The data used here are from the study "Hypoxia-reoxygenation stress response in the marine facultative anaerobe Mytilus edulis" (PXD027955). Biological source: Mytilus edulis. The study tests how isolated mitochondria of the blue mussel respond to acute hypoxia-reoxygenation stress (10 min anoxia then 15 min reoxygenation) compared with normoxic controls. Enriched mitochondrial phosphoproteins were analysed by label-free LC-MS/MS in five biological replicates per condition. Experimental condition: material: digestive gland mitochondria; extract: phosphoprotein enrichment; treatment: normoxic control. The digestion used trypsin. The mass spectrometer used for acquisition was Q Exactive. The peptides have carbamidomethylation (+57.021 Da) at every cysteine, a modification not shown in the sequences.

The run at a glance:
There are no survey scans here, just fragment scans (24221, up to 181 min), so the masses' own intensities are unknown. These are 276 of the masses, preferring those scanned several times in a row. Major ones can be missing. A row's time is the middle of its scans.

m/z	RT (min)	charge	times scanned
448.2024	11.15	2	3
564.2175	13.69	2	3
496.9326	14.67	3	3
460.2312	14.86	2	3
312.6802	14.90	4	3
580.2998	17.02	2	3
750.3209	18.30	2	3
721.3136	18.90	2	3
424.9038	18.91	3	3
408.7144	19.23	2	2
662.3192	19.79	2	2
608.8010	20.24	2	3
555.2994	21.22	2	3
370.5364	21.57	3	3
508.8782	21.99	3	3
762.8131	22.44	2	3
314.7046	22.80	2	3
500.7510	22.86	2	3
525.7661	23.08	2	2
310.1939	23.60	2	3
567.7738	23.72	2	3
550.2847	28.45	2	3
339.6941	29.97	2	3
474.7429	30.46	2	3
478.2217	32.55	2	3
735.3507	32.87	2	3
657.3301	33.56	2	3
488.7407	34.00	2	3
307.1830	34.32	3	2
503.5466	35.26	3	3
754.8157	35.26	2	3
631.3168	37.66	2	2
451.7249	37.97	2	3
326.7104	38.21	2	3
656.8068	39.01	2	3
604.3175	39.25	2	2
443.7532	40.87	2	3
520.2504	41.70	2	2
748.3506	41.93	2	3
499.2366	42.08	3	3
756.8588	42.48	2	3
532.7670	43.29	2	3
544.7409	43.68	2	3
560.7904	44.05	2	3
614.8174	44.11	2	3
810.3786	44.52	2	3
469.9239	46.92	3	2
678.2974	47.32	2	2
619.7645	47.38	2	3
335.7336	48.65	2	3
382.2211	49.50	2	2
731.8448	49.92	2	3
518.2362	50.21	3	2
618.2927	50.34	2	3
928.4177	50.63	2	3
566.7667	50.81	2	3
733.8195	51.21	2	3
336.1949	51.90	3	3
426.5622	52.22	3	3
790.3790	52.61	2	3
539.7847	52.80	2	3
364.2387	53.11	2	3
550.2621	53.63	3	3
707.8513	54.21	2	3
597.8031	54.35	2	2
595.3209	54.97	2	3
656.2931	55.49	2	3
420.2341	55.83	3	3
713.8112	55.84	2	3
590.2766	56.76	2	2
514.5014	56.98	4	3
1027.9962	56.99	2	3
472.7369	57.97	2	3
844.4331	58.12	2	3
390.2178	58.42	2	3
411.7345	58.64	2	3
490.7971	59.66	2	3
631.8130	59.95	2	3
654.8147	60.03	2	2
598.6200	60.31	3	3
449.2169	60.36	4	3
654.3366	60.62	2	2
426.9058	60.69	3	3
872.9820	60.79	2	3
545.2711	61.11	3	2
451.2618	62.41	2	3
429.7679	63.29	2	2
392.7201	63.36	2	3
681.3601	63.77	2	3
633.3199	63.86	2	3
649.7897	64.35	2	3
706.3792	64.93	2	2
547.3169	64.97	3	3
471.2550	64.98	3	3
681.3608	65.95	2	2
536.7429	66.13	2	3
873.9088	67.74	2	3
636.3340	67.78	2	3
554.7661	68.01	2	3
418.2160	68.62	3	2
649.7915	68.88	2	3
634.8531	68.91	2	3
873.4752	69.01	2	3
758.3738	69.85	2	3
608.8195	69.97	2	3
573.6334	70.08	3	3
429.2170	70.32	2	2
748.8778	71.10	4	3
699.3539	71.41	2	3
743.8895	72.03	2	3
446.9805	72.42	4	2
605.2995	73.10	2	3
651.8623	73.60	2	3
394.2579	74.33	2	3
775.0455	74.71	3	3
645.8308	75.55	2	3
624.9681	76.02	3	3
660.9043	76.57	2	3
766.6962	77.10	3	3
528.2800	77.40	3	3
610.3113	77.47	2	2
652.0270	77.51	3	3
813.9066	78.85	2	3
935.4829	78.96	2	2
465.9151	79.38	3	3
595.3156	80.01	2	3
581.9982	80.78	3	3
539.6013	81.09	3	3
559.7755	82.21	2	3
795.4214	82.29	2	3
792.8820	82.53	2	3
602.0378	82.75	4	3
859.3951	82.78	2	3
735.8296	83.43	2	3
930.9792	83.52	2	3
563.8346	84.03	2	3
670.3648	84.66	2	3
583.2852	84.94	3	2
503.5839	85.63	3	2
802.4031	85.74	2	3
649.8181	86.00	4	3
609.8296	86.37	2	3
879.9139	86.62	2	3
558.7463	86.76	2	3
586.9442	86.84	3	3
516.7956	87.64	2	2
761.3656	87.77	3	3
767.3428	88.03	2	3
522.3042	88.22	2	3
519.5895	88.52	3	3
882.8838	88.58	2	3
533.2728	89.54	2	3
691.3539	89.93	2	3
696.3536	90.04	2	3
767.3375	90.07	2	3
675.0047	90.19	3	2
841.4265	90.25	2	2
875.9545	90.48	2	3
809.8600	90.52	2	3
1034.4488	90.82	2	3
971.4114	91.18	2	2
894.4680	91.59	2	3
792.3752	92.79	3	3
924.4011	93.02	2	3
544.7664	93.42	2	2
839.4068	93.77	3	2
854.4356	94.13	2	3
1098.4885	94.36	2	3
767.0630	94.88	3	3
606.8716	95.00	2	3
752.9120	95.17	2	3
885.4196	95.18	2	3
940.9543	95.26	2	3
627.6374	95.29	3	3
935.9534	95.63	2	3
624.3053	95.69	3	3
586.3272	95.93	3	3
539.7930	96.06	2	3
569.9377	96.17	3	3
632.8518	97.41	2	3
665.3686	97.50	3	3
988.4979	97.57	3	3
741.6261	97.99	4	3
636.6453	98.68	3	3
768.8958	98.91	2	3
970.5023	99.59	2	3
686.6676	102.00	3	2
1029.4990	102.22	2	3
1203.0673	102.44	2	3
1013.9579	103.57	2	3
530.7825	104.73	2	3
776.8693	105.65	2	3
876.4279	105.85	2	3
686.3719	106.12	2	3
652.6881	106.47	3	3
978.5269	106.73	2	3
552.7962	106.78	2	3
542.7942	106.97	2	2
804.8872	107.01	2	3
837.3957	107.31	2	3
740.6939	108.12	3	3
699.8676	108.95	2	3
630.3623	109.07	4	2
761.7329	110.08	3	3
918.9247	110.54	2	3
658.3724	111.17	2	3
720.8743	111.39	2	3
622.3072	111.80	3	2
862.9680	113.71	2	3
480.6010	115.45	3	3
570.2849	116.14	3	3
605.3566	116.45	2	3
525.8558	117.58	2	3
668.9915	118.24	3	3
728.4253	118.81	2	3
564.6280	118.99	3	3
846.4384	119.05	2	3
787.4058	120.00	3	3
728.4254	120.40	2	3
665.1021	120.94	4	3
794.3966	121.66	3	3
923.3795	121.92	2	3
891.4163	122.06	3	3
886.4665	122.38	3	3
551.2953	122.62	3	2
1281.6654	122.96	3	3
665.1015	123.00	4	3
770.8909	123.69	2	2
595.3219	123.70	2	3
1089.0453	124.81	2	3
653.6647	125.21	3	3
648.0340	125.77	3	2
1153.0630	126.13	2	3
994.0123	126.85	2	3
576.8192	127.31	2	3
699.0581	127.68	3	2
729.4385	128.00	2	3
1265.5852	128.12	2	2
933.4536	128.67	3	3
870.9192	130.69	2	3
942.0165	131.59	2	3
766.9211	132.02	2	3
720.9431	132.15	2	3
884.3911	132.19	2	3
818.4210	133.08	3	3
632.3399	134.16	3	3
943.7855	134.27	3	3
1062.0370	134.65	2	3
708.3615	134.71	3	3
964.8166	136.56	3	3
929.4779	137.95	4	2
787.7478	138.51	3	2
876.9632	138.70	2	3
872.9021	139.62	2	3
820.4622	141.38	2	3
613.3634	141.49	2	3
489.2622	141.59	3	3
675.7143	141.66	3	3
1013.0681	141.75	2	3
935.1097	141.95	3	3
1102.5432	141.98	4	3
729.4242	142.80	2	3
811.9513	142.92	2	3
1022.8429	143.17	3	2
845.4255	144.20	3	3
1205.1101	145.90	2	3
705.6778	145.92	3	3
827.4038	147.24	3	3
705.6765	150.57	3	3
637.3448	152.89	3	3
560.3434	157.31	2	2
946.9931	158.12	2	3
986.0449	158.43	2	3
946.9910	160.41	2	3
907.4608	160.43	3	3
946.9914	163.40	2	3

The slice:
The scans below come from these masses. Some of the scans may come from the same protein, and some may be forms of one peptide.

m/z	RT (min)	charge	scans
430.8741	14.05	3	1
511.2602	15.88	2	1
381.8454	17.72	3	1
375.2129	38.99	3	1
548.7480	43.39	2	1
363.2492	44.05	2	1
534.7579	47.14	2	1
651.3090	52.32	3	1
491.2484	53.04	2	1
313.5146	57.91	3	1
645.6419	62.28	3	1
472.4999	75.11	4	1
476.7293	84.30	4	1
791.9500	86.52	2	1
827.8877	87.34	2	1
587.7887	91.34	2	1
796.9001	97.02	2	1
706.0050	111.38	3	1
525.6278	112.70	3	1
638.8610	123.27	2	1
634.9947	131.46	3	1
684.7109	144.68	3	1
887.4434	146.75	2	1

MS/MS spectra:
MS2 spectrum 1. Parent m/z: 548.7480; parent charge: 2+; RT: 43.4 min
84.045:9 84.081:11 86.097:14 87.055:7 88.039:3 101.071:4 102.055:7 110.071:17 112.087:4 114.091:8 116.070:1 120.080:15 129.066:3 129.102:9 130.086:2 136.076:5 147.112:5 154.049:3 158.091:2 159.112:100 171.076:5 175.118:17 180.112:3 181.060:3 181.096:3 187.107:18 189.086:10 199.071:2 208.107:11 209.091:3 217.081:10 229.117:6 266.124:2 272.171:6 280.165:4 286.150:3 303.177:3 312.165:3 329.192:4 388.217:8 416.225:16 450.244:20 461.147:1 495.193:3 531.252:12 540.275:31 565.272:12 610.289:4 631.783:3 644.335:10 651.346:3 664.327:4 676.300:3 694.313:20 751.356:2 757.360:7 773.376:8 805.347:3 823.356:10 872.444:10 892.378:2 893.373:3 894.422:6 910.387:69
Candidates: {"SVSEEDFQR": "very strong, 99%"}
Protein: Calcium uptake protein 3, mitochondrial (MEDL_36488, A0A8S3SX08)
Annotation:
159.112 a2
910.387 y7
694.313 y5
450.244 y3
187.107 b2
175.118 y1
120.080 imm(F)
565.272 y4
189.086 internal SE-CO
823.356 y6
217.081 internal SE
84.045 imm(E-H2O)
102.055 imm(E)
101.071 imm(Q)
112.087 imm(R-NH3)
303.177 y2
676.300 y5-H2O
805.347 y6-H2O
88.039 imm(D)
286.150 y2-NH3
158.091 y1-NH3
199.071 internal SE-H2O
892.378 y7-H2O
461.147 internal SEED
Looks chimeric with: QPVEIDSPGR, 2+, precursor 549.28. Ions: y3 329.192, y4 416.225, y5 531.252, y6 644.335, y7 773.376, y8 872.444

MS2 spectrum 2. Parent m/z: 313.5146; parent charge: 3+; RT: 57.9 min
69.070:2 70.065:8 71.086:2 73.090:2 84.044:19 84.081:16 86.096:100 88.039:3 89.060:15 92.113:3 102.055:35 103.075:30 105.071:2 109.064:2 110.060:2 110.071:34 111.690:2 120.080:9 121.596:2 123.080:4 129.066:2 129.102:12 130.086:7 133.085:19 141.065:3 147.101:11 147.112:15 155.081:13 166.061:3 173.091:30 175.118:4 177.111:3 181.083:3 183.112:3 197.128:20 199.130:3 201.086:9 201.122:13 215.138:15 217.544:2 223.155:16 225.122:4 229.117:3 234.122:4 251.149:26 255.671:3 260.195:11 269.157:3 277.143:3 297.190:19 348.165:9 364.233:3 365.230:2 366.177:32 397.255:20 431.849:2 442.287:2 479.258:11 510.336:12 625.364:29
Candidates: {"AELDIHLK": "very strong, 99%"}
Protein: 1-phosphatidylinositol 4,5-bisphosphate phosphodiesterase (MEDL_34141, A0A8S3SHQ6)
Annotation:
86.096 imm(L/I)
102.055 imm(E)
110.071 imm(H)
366.177 internal DIH
173.091 a2
625.364 y5
397.255 y3
84.044 imm(E-H2O)
84.081 imm(K-NH3)
147.112 y1
129.102 y1-H2O
510.336 y4
260.195 y2
479.258 internal LDIH
201.086 b2
130.086 y1-NH3
255.671 y4^2+
364.233 internal IHL
199.130 y3^2+
88.039 imm(D)

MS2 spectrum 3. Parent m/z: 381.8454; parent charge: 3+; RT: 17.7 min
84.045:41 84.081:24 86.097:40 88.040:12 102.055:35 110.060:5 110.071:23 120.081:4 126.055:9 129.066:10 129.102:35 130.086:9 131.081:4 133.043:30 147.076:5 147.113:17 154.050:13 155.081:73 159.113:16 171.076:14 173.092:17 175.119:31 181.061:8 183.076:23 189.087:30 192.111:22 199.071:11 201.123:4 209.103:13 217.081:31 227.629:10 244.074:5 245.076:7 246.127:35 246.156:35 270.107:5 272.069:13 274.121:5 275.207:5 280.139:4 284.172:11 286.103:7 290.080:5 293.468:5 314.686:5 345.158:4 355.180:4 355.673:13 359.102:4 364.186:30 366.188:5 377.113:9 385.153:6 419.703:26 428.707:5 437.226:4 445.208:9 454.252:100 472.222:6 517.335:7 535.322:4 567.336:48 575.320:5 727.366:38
Candidates: {"EASECLAHAR": "very strong, 99%"}
Protein: Peroxisomal biogenesis factor 3 (MEDL_11337, A0A8S3QI41)
Annotation:
454.252 y4
567.336 y5
84.045 imm(E-H2O)
86.097 imm(L/I)
727.366 y6
246.156 y2
102.055 a1
246.127 internal CL-CO
175.119 y1
217.081 internal SE
133.043 imm(C(cam))
364.186 y6^2+
189.087 internal SE-CO
419.703 y7-H2O^2+
183.076 b2-H2O
110.071 imm(H)
192.111 y3^2+
173.092 a2
209.103 internal AH
355.673 y6-NH3^2+
272.069 internal EC-H2O
199.071 internal SE-H2O
284.172 y5^2+
227.629 y4^2+
377.113 internal SEC
472.222 y8^2+
290.080 internal EC
366.188 y3-NH3
270.107 b3-H2O
428.707 y7^2+
274.121 internal CL
437.226 y4-NH3
345.158 internal CLA
280.139 internal AHA
359.102 internal SEC-H2O

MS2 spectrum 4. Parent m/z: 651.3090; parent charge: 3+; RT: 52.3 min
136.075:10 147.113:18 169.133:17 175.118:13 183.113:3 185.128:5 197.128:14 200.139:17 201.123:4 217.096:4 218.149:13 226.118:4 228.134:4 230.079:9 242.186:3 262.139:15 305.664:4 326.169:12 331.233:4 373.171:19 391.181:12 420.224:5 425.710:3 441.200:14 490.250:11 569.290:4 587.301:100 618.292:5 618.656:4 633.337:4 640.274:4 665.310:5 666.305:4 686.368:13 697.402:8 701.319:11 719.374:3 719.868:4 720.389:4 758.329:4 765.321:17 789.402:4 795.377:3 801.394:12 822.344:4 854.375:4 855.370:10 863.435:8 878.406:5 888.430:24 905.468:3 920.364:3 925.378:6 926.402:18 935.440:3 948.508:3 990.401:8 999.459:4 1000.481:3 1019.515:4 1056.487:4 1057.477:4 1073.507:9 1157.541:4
Candidates: {"LKDTCM(+15.99)IGQSDVPVEDK as its M+1 isotope": "very strong, 99%"}
Protein: 1-phosphatidylinositol 4,5-bisphosphate phosphodiesterase (MEDL_34141, A0A8S3SHQ6)
Annotation:
587.301 y5
888.430 y8
373.171 y3-H2O
147.113 y1
765.321 b6
169.133 internal VP-CO
262.139 y2
441.200 internal PVED
197.128 internal VP
686.368 y6
801.394 y7
326.169 internal PVE
391.181 y3
490.250 y4
855.370 y15^2+
1073.507 y10
618.292 b5
878.406 b7
999.459 y9-NH3
569.290 y5-H2O
1056.487 y10-NH3
242.186 b2
935.440 b8

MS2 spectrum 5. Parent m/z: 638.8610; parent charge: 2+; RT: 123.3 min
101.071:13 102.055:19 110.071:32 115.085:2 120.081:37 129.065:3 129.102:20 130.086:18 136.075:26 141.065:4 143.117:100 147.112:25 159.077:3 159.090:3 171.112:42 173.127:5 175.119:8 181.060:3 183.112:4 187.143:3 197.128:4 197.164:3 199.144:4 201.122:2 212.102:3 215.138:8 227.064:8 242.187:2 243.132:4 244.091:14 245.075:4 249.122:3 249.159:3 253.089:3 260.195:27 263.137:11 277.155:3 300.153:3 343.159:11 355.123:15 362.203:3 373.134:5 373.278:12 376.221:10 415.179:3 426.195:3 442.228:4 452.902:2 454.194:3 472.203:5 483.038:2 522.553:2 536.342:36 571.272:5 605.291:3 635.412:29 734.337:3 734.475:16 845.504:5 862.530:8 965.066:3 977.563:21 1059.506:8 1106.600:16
Candidates: {"GLEDQVVYLLK": "very strong, 99%"}
Protein: PARP (MEDL_31155, A0A8S3S6V7)
Annotation:
143.117 a2
171.112 b2
536.342 y4
635.412 y5
260.195 y2
136.075 imm(Y)
147.112 y1
977.563 y8
129.102 y1-H2O
102.055 imm(E)
130.086 y1-NH3
734.475 y6
1106.600 y9
355.123 internal EDQ-H2O
244.091 internal DQ
101.071 imm(Q)
373.278 y3
263.137 internal VY
343.159 internal DQV
376.221 internal VYL
215.138 internal LE-CO
227.064 internal ED-H2O
862.530 y7
373.134 internal EDQ
845.504 y7-NH3
472.203 internal EDQV
199.144 internal VV
442.228 internal DQVV
245.075 internal ED
243.132 internal LE
277.155 internal YL
249.159 internal YL-CO
415.179 b4
300.153 b3
362.203 internal VVY
242.187 y2-H2O

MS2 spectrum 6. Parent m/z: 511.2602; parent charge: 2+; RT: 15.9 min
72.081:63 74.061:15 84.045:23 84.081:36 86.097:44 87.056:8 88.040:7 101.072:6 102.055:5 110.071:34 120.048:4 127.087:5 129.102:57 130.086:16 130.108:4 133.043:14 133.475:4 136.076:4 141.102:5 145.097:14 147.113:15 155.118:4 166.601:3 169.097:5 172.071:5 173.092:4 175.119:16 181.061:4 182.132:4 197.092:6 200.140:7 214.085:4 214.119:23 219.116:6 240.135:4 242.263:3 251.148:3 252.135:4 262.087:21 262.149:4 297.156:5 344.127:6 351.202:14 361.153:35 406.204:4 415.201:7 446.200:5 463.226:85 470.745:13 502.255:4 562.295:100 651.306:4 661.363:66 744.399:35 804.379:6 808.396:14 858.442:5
Candidates: {"VNM(+15.99)VVGGSSR": "very strong, 99%"}
Protein: Ragulator complex protein LAMTOR1 (MEDL_65870, A0A8S3VCH2)
Annotation:
562.295 y6
463.226 y5
661.363 y7
72.081 imm(V)
744.399 y8-CH4SO
361.153 b3
214.119 b2
262.087 internal NM(+15.99)
175.119 y1
808.396 y8
87.056 imm(N)
344.127 b3-NH3
197.092 b2-NH3
297.156 b3-CH4SO
446.200 y5-NH3
858.442 y9-CH4SO
502.255 precursor-H2O^2+
406.204 y4
262.149 y2

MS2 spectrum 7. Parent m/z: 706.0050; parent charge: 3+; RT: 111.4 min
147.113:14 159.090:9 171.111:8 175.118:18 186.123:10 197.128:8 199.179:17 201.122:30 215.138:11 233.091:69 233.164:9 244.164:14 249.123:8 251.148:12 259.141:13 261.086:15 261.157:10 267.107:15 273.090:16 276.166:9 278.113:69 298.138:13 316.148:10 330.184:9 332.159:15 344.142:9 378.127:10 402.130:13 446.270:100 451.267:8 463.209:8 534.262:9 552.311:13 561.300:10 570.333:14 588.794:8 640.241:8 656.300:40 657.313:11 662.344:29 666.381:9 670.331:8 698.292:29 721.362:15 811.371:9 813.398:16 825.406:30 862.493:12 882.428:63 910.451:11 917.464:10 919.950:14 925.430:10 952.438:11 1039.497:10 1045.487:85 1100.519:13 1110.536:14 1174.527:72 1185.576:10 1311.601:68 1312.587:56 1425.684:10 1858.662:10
Candidates: {"YNVDSLLHEYGYTDGITR": "very strong, 99%"}
Protein: SLC39A10 (MEDL_49934, A0A8S3TVC5)
Annotation:
446.270 y4
1045.487 y9
1174.527 y10
278.113 b2
1311.601 y11
882.428 y8
656.300 y11^2+
201.122 internal SL
825.406 y7
662.344 y6
175.118 y1
261.086 b2-NH3
267.107 internal HE
919.950 y16^2+
298.138 internal DSL-H2O
259.141 y2-NH3
251.148 internal LH
215.138 internal IT
186.123 y3-H2O^2+
925.430 b8-NH3
561.300 y5
316.148 internal DSL
276.166 y2
451.267 internal SLLH
197.128 internal IT-H2O
171.111 internal GI

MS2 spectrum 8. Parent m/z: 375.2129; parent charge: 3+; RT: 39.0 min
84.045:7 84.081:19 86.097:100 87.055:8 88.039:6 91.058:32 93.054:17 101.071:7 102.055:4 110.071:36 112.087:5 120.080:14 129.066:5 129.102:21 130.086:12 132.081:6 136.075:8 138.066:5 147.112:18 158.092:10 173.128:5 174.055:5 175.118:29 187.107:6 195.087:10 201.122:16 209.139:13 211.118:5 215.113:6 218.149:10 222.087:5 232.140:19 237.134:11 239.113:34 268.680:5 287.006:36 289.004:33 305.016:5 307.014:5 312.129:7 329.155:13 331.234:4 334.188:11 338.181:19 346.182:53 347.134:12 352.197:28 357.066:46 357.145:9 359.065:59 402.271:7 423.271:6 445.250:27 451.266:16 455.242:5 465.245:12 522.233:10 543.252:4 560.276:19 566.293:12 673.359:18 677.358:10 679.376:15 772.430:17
Candidates: {"ITHVLDVNGR": "very strong, 99%"}
Protein: 1-phosphatidylinositol 4,5-bisphosphate phosphodiesterase (MEDL_34141, A0A8S3SHQ6)
Annotation:
86.097 imm(L/I)
346.182 y3
110.071 imm(H)
239.113 internal TH
175.118 y1
352.197 b3
445.250 y4
338.181 internal THV
232.140 y2
560.276 y5
673.359 y6
772.430 y7
451.266 b4
679.376 b6
329.155 y3-NH3
209.139 internal HV-CO
465.245 internal HVLD
237.134 internal HV
334.188 b3-H2O
158.092 y1-NH3
87.055 imm(N)
88.039 imm(D)
423.271 a4
215.113 y2-NH3
112.087 imm(R-NH3)
455.242 y8^2+
211.118 internal TH-CO
543.252 y5-NH3

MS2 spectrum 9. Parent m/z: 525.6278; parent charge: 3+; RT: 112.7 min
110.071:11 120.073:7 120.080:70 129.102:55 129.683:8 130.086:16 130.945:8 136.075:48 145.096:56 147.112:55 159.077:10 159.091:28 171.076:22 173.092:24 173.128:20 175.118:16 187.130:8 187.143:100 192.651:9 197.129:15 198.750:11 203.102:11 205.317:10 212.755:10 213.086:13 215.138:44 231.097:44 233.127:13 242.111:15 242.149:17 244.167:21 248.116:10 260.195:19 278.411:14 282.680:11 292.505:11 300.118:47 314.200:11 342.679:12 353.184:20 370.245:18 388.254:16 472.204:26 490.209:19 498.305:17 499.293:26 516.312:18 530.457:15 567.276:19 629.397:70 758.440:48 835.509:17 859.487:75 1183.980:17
Candidates: {"TASTEILTELQQLK": "very strong, 99%"}
Protein: RUN and FYVE domain-containing protein 2,RUN and FYVE domain-containing protein 1 (MEDL_5205, A0A8S3Q1G6)
Annotation:
859.487 y7
629.397 y5
145.096 a2
147.112 y1
129.102 y1-H2O
758.440 y6
472.204 b5-H2O
173.092 b2
490.209 b5
260.195 y2
516.312 y4
370.245 y3-H2O
498.305 y4-H2O
388.254 y3
130.086 y1-NH3
242.111 b3-H2O

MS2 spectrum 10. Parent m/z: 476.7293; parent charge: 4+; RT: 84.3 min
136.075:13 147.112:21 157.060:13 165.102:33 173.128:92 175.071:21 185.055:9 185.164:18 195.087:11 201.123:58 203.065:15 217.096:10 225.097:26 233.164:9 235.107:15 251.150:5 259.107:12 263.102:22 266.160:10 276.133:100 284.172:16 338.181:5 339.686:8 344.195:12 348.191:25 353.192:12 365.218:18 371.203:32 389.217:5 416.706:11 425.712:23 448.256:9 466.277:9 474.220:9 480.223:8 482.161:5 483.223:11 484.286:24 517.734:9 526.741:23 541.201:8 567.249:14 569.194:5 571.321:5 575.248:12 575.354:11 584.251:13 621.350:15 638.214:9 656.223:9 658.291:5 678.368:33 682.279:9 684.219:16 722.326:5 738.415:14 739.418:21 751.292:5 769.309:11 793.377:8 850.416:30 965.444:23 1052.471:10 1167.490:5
Candidates: {"TVFQIFDSDGDGHLSHK as its M+1 isotope": "very strong, 99%"}
Protein: Calcium uptake protein 3, mitochondrial (MEDL_36488, A0A8S3SX08)
Annotation:
276.133 internal FQ
173.128 a2
201.123 b2
678.368 y6
371.203 y3
850.416 y8
225.097 internal SH
348.191 b3
484.286 y4
425.712 y8^2+
526.741 y10^2+
965.444 y9
263.102 internal FD
175.071 internal DS-CO
147.112 y1
284.172 y2
235.107 internal FD-CO
203.065 internal DS
621.350 y5
584.251 y11^2+
353.192 y3-H2O
575.248 y11-H2O^2+
416.706 y8-H2O^2+
195.087 internal GH
483.223 y9^2+
1052.471 y10
266.160 y2-H2O
474.220 y9-H2O^2+
466.277 y4-H2O
185.055 internal DS-H2O
517.734 y10-H2O^2+
339.686 y6^2+
251.150 internal HL
1167.490 y11
389.217 internal FQI
571.321 b5-H2O
338.181 internal HLS

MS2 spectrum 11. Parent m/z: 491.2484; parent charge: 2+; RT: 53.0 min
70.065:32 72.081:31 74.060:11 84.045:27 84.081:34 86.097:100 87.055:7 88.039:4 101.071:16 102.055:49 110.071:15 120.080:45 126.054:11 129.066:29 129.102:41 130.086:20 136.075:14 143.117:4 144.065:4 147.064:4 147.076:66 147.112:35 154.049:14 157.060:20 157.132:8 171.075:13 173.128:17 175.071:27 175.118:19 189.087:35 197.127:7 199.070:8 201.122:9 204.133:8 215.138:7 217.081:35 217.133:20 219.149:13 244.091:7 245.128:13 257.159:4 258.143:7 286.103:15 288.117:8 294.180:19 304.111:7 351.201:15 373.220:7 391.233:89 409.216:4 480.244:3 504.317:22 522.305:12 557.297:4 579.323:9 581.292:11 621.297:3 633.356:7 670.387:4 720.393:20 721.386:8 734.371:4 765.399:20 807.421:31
Candidates: {"SEAITEFGK": "very strong, 99%"}
Protein: PARP (MEDL_31155, A0A8S3S6V7)
Annotation:
86.097 imm(L/I)
102.055 imm(E)
120.080 imm(F)
129.102 y1-H2O
147.112 y1
189.087 a2
217.081 b2
84.081 imm(K-NH3)
84.045 imm(E-H2O)
130.086 y1-NH3
351.201 y3
581.292 y5
74.060 imm(T)
199.070 b2-H2O
288.117 b3
204.133 y2
480.244 y4

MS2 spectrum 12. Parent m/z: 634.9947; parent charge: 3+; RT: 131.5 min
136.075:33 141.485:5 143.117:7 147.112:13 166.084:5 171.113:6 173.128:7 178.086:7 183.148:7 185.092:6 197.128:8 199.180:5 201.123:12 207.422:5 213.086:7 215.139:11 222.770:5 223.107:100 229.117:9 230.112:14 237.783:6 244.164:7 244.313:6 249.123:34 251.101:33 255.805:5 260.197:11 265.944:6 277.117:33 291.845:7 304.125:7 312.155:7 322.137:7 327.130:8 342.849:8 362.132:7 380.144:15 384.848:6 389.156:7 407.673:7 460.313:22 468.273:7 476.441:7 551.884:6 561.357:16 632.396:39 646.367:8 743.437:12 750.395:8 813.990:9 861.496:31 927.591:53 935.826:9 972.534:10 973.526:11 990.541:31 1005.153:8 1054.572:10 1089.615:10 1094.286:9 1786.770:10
Candidates: {"SYEISSFVETQATSLLK": "very strong, 99%"}
Protein: 1-phosphatidylinositol 4,5-bisphosphate phosphodiesterase (MEDL_34141, A0A8S3SHQ6)
Annotation:
223.107 a2
632.396 y6
136.075 imm(Y)
251.101 b2
990.541 y9
861.496 y8
460.313 y4
561.357 y5
380.144 b3
230.112 internal TQ
147.112 y1
201.123 internal IS
743.437 y7-NH3
260.197 y2
973.526 y9-NH3
1089.615 y10
972.534 y9-H2O
229.117 internal VE
362.132 b3-H2O
322.137 internal SSF
304.125 internal SSF-H2O
173.128 internal IS-CO

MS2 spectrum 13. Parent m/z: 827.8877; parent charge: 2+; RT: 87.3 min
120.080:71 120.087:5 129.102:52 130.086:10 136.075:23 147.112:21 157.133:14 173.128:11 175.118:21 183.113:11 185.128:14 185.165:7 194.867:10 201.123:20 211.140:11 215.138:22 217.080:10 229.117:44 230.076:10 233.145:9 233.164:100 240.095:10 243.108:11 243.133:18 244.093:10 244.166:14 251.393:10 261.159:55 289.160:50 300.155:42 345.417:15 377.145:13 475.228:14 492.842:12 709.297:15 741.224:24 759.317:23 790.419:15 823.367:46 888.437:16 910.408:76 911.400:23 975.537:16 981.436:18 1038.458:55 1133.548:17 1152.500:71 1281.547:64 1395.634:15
Candidates: {"FLLENGASSNFADNR": "strong, 90%"}
Protein: PARP (MEDL_31155, A0A8S3S6V7)
Annotation:
233.164 a2
910.408 y8
120.080 imm(F)
1152.500 y11
1281.547 y12
261.159 b2
1038.458 y10
289.160 y2
823.367 y7
215.138 internal LE-CO
175.118 y1
243.133 internal LE
981.436 y9
475.228 y4
243.108 internal NGA
244.093 internal EN
230.076 internal DN

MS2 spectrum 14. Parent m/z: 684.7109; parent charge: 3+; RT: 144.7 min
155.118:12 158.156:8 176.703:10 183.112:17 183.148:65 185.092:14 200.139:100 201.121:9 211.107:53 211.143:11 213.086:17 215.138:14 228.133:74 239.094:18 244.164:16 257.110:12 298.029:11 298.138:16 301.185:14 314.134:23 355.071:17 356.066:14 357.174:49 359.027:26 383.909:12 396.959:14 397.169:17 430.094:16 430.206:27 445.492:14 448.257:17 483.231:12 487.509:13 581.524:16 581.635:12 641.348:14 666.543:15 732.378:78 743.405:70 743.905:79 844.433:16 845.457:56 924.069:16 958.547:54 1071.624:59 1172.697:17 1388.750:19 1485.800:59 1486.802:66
Candidates: {"NLEPIPDTTLLIHFFGPK": "very strong, 99%"}
Protein: Calcium uptake protein 3, mitochondrial (MEDL_36488, A0A8S3SX08)
Annotation:
200.139 a2
743.905 y13^2+ iso1
732.378 y6
228.133 b2
743.405 y13^2+
1486.802 y13 iso1
183.148 internal PI-CO
1485.800 y13
1071.624 y9
845.457 y7
958.547 y8
211.107 b2-NH3
357.174 b3
314.134 internal PDT
1388.750 y12
213.086 internal PD
448.257 y4
244.164 y2
215.138 internal TL
641.348 internal PDTTLL
185.092 internal PD-CO
301.185 y3
211.143 internal PI

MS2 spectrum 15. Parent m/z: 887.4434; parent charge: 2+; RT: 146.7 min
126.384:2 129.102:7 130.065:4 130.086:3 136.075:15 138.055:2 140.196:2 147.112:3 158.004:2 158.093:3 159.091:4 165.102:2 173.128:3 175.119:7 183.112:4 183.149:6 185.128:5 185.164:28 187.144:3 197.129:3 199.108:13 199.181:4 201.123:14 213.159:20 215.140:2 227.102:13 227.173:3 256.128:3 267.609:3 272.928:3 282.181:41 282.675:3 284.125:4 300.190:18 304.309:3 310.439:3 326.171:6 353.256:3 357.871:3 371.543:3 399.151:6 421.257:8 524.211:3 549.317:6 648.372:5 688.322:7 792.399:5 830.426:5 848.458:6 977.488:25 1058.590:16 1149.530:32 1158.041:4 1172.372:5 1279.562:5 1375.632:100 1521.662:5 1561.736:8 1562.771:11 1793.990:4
Candidates: {"VISVPEGDFFFDFVR": "very strong, 99%"}
Protein: MYO7A (MEDL_20688, A0A8S3RAN2)
Annotation:
1375.632 y11
282.181 b3-H2O
1149.530 y9
185.164 a2
977.488 y7
213.159 b2
300.190 b3
201.123 internal IS
199.108 internal PE-CO
227.102 internal PE
421.257 y3
1561.736 y13
175.119 y1
688.322 y11^2+
399.151 internal PEGD
326.171 internal VPE
830.426 y6
183.112 internal IS-H2O
284.125 internal PEG
197.129 internal VP
173.128 internal IS-CO
158.093 y1-NH3

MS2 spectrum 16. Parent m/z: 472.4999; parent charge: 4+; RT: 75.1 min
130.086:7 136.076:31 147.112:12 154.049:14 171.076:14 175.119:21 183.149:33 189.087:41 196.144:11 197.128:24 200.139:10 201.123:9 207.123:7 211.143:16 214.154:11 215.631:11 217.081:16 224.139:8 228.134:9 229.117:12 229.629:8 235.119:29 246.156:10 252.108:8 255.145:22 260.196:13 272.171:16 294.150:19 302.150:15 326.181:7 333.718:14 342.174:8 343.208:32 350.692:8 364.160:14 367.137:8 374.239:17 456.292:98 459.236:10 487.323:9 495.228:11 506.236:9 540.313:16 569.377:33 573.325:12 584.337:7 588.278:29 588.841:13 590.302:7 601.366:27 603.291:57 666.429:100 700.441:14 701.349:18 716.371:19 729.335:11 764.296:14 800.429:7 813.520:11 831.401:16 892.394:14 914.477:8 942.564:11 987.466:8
Candidates: {"SEYSFHNDKIPIIAPR": "strong, 90%"}
Protein: Uncharacterized protein (MEDL_34358, A0A8S3SL27)
Annotation:
666.429 y6
456.292 y4
189.087 a2
569.377 y5
343.208 y3
136.076 imm(Y)
255.145 y2-NH3
175.119 y1
217.081 b2
272.171 y2
333.718 y6^2+
495.228 internal HNDK
367.137 internal HND
326.181 y3-NH3
Looks chimeric with: QIPHELVNINLK, 3+, precursor 473.28. Ions: y1 147.112, y2 260.196, y3 374.239, y4 487.323, y5 601.366, y7 813.520, y8 942.564

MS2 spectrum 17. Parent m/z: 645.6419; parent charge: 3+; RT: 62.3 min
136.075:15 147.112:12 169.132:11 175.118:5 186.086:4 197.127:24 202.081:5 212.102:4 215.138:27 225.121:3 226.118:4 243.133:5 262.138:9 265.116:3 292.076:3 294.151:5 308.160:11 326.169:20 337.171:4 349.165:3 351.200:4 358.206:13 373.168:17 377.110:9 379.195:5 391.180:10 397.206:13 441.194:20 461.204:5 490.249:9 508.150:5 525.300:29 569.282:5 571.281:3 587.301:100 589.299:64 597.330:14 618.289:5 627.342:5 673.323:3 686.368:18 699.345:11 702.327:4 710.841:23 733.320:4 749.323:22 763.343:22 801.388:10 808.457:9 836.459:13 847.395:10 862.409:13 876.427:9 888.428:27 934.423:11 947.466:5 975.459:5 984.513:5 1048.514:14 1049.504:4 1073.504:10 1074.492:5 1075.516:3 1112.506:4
Candidates: {"LKDTCMIGQSDVPVEDK": "very strong, 99%"}
Protein: 1-phosphatidylinositol 4,5-bisphosphate phosphodiesterase (MEDL_34141, A0A8S3SHQ6)
Annotation:
587.301 y5
888.428 y8
749.323 b6
326.169 internal PVE
441.194 internal PVED
686.368 y6
373.168 y3-H2O
862.409 b7
147.112 y1
308.160 internal PVE-H2O
801.388 y7
391.180 y3
1073.504 y10
490.249 y4
262.138 y2
377.110 internal DTC
569.282 y5-H2O
618.289 b5
508.150 internal DTCM
294.151 y5^2+

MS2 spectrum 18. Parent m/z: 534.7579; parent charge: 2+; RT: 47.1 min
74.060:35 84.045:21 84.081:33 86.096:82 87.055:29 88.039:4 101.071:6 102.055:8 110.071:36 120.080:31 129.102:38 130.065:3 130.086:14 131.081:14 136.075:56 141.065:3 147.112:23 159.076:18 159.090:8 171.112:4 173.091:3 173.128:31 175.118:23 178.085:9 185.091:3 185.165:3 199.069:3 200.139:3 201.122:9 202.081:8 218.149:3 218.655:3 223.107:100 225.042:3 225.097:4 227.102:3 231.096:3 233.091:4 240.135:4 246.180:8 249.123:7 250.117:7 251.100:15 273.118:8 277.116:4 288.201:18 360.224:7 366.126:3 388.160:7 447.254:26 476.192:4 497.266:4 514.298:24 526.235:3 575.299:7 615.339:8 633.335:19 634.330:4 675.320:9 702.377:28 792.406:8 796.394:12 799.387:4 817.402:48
Candidates: {"TGNYWSNVK": "very strong, 99%"}
Protein: PARP (MEDL_31155, A0A8S3S6V7)
Annotation:
136.075 imm(Y)
129.102 y1-H2O
74.060 a1
84.081 imm(K-NH3)
87.055 imm(N)
447.254 y4
147.112 y1
633.335 y5
159.076 b2
131.081 a2
130.086 y1-NH3
796.394 y6
159.090 imm(W)
273.118 b3
246.180 y2
388.160 internal WSN
360.224 y3
141.065 b2-H2O

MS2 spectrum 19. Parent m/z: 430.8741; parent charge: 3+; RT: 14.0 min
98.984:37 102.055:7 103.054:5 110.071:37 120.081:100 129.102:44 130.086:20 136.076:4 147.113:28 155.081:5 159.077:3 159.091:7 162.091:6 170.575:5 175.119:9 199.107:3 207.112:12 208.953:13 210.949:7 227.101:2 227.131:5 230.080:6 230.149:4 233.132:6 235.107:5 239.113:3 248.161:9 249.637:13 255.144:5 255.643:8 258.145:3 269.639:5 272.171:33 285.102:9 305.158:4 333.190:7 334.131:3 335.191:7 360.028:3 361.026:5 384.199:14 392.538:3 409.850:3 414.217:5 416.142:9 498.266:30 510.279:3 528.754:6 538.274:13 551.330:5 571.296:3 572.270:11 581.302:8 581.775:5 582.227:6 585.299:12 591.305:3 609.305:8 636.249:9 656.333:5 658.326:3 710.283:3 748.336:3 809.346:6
Candidates: {"FSGGDHQQVSTK": "strong, 85%"}
Protein: 1-phosphatidylinositol 4,5-bisphosphate phosphodiesterase (MEDL_34141, A0A8S3SHQ6)
Annotation:
120.081 imm(F)
129.102 y1-H2O
110.071 imm(H)
147.113 y1
130.086 y1-NH3
207.112 a2
572.270 y11^2+
248.161 y2
335.191 y3
528.754 y10^2+
414.217 y7^2+
235.107 b2
230.149 y2-H2O

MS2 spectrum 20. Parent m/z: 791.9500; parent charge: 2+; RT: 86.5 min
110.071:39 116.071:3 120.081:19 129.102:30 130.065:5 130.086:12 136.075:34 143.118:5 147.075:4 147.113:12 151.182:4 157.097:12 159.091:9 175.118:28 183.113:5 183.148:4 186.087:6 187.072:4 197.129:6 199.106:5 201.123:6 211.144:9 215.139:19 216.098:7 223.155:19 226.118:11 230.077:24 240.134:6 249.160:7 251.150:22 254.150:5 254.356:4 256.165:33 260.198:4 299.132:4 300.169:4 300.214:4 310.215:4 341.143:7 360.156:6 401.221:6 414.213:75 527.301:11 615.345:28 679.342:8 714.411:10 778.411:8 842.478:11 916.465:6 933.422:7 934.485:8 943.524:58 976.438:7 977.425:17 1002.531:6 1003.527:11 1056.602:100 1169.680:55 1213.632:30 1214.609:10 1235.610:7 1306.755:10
Candidates: {"YLHILTQVPTELR": "very strong, 99%"}
Protein: Fibrinogen C-terminal domain-containing protein (MEDL_9847, A0A8S3QI58)
Annotation:
1056.602 y9
414.213 b3
943.524 y8
1169.680 y10
110.071 imm(H)
136.075 imm(Y)
615.345 y5
175.118 y1
251.150 internal LH
215.139 internal LT
223.155 internal LH-CO
527.301 b4
842.478 y7
1306.755 y11
714.411 y6
249.160 a2
197.129 internal VP
199.106 internal PT

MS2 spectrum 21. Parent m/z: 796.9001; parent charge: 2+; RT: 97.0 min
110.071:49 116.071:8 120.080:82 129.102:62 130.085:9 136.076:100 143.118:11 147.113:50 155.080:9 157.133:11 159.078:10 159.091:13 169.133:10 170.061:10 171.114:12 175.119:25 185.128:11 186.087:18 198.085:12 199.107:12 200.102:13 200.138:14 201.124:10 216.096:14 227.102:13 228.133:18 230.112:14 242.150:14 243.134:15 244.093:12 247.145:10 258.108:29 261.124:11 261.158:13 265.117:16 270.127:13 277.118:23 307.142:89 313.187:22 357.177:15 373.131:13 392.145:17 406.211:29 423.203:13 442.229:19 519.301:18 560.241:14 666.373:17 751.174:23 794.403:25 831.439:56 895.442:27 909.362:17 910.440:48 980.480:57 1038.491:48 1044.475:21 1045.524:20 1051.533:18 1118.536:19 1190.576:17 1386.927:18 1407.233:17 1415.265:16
Candidates: {"LAQEIQDEFLVCK": "very strong, 99%"}
Protein: TRIM56 (MEDL_66940, A0A8S3VDC5)
Annotation:
307.142 y2
120.080 imm(F)
129.102 y1-H2O
147.113 y1
1038.491 y8
910.440 y7
406.211 y3
313.187 b3
442.229 b4
519.301 y4
392.145 internal DEF
357.177 internal IQD
185.128 b2
157.133 a2
130.085 y1-NH3

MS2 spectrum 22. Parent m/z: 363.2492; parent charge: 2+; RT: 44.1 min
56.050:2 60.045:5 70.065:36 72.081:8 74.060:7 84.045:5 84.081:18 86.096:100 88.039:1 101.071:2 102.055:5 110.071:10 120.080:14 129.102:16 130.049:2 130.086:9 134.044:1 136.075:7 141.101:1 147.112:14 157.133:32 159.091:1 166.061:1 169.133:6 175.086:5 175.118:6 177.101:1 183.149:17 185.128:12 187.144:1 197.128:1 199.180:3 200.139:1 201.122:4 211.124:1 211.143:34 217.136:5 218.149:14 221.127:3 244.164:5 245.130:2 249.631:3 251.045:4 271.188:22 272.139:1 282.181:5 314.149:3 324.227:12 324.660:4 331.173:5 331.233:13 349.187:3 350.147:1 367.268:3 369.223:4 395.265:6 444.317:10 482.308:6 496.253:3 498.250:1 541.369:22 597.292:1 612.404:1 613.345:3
Candidates: {"LAPLIAK": "strong, 95%", "IAPLLAK": "very weak, 5%"}
Mass alone cannot separate the I and L versions.
Protein: Ferrochelatase (MEDL_32829, A0A8S3SDX5)
Annotation for the first candidate:
86.096 imm(L/I)
70.065 imm(P)
211.143 internal PL
157.133 a2
541.369 y5
271.188 y5^2+
84.081 imm(K-NH3)
183.149 internal PL-CO
129.102 y1-H2O
218.149 y2
147.112 y1
331.233 y3
185.128 b2
324.227 internal PLI
444.317 y4
130.086 y1-NH3
395.265 b4
282.181 b3
201.122 y2-NH3
367.268 a4
612.404 y6
200.139 y2-H2O

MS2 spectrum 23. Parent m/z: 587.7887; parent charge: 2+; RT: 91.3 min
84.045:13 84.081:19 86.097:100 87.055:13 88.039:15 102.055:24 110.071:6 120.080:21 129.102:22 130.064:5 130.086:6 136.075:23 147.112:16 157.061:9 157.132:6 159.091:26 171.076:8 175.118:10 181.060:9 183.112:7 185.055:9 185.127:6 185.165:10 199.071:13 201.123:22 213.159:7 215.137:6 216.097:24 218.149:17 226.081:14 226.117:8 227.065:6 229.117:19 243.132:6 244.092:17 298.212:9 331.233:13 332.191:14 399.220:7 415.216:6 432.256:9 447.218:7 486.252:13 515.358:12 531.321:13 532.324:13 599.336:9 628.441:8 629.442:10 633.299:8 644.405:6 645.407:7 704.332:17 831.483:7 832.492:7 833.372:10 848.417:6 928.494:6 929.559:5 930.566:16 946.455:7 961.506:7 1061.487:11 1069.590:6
Candidates: {"IDLEAWDGQK": "very strong, 99%"}
Protein: Fibrinogen C-terminal domain-containing protein (MEDL_9847, A0A8S3QI58)
Annotation:
86.097 imm(L/I)
159.091 imm(W)
102.055 imm(E)
201.123 a2
129.102 y1-H2O
229.117 b2
84.081 imm(K-NH3)
704.332 y6
147.112 y1
88.039 imm(D)
332.191 y3
84.045 imm(E-H2O)
1061.487 y9
833.372 y7
633.299 y5
946.455 y8
447.218 y4
130.086 y1-NH3

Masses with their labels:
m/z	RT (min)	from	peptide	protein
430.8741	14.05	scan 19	FSGGDHQQVSTK	1-phosphatidylinositol 4,5-bisphosphate phosphodiesterase (A0A8S3SHQ6)
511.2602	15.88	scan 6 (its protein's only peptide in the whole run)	VNM(+15.99)VVGGSSR	Ragulator complex protein LAMTOR1 (A0A8S3VCH2) (rests on one peptide)
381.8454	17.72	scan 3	EASECLAHAR	Peroxisomal biogenesis factor 3 (A0A8S3QI41)
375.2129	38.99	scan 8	ITHVLDVNGR	1-phosphatidylinositol 4,5-bisphosphate phosphodiesterase (A0A8S3SHQ6)
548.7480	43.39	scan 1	SVSEEDFQR	Calcium uptake protein 3, mitochondrial (A0A8S3SX08)
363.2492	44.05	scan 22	LAPLIAK	Ferrochelatase (A0A8S3SDX5)
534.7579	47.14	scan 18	TGNYWSNVK	PARP (A0A8S3S6V7)
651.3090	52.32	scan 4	LKDTCM(+15.99)IGQSDVPVEDK as its M+1 isotope	1-phosphatidylinositol 4,5-bisphosphate phosphodiesterase (A0A8S3SHQ6)
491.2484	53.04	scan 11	SEAITEFGK	PARP (A0A8S3S6V7)
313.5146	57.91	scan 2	AELDIHLK	1-phosphatidylinositol 4,5-bisphosphate phosphodiesterase (A0A8S3SHQ6)
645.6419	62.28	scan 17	LKDTCMIGQSDVPVEDK	1-phosphatidylinositol 4,5-bisphosphate phosphodiesterase (A0A8S3SHQ6)
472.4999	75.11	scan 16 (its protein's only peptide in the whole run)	SEYSFHNDKIPIIAPR	Uncharacterized protein (A0A8S3SL27) (rests on one peptide)
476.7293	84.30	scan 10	TVFQIFDSDGDGHLSHK as its M+1 isotope	Calcium uptake protein 3, mitochondrial (A0A8S3SX08)
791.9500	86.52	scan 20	YLHILTQVPTELR	Fibrinogen C-terminal domain-containing protein (A0A8S3QI58)
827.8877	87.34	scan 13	FLLENGASSNFADNR	PARP (A0A8S3S6V7)
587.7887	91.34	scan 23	IDLEAWDGQK	Fibrinogen C-terminal domain-containing protein (A0A8S3QI58)
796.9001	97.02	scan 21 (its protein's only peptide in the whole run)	LAQEIQDEFLVCK	TRIM56 (A0A8S3VDC5) (rests on one peptide)
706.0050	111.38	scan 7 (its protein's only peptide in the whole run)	YNVDSLLHEYGYTDGITR	SLC39A10 (A0A8S3TVC5) (rests on one peptide)
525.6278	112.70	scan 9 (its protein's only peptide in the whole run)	TASTEILTELQQLK	RUN and FYVE domain-containing protein 2,RUN and FYVE domain-containing protein 1 (A0A8S3Q1G6) (rests on one peptide)
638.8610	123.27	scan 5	GLEDQVVYLLK	PARP (A0A8S3S6V7)
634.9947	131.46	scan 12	SYEISSFVETQATSLLK	1-phosphatidylinositol 4,5-bisphosphate phosphodiesterase (A0A8S3SHQ6)
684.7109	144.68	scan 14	NLEPIPDTTLLIHFFGPK	Calcium uptake protein 3, mitochondrial (A0A8S3SX08)
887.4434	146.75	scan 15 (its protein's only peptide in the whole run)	VISVPEGDFFFDFVR	MYO7A (A0A8S3RAN2) (rests on one peptide)

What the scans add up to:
- Scans 1, 10 and 14: 3 peptides of Calcium uptake protein 3, mitochondrial (MEDL_36488, A0A8S3SX08). These scans cover residues 276-293, 1045-1053 and 1070-1086 of its 1125 residues.
- Scans 2, 4, 8, 12, 17 and 19: 5 peptides of 1-phosphatidylinositol 4,5-bisphosphate phosphodiesterase (MEDL_34141, A0A8S3SHQ6). These scans cover residues 86-102, 160-169, 600-616, 886-897 and 1059-1066 of its 1210 residues.
- Scans 5, 11, 13 and 18: 4 peptides of PARP (MEDL_31155, A0A8S3S6V7). These scans cover residues 925-935, 1759-1773, 2124-2132 and 2138-2146 of its 2264 residues.
- Scans 20 and 23: 2 peptides of Fibrinogen C-terminal domain-containing protein (MEDL_9847, A0A8S3QI58). These scans cover residues 91-113 of its 225 residues.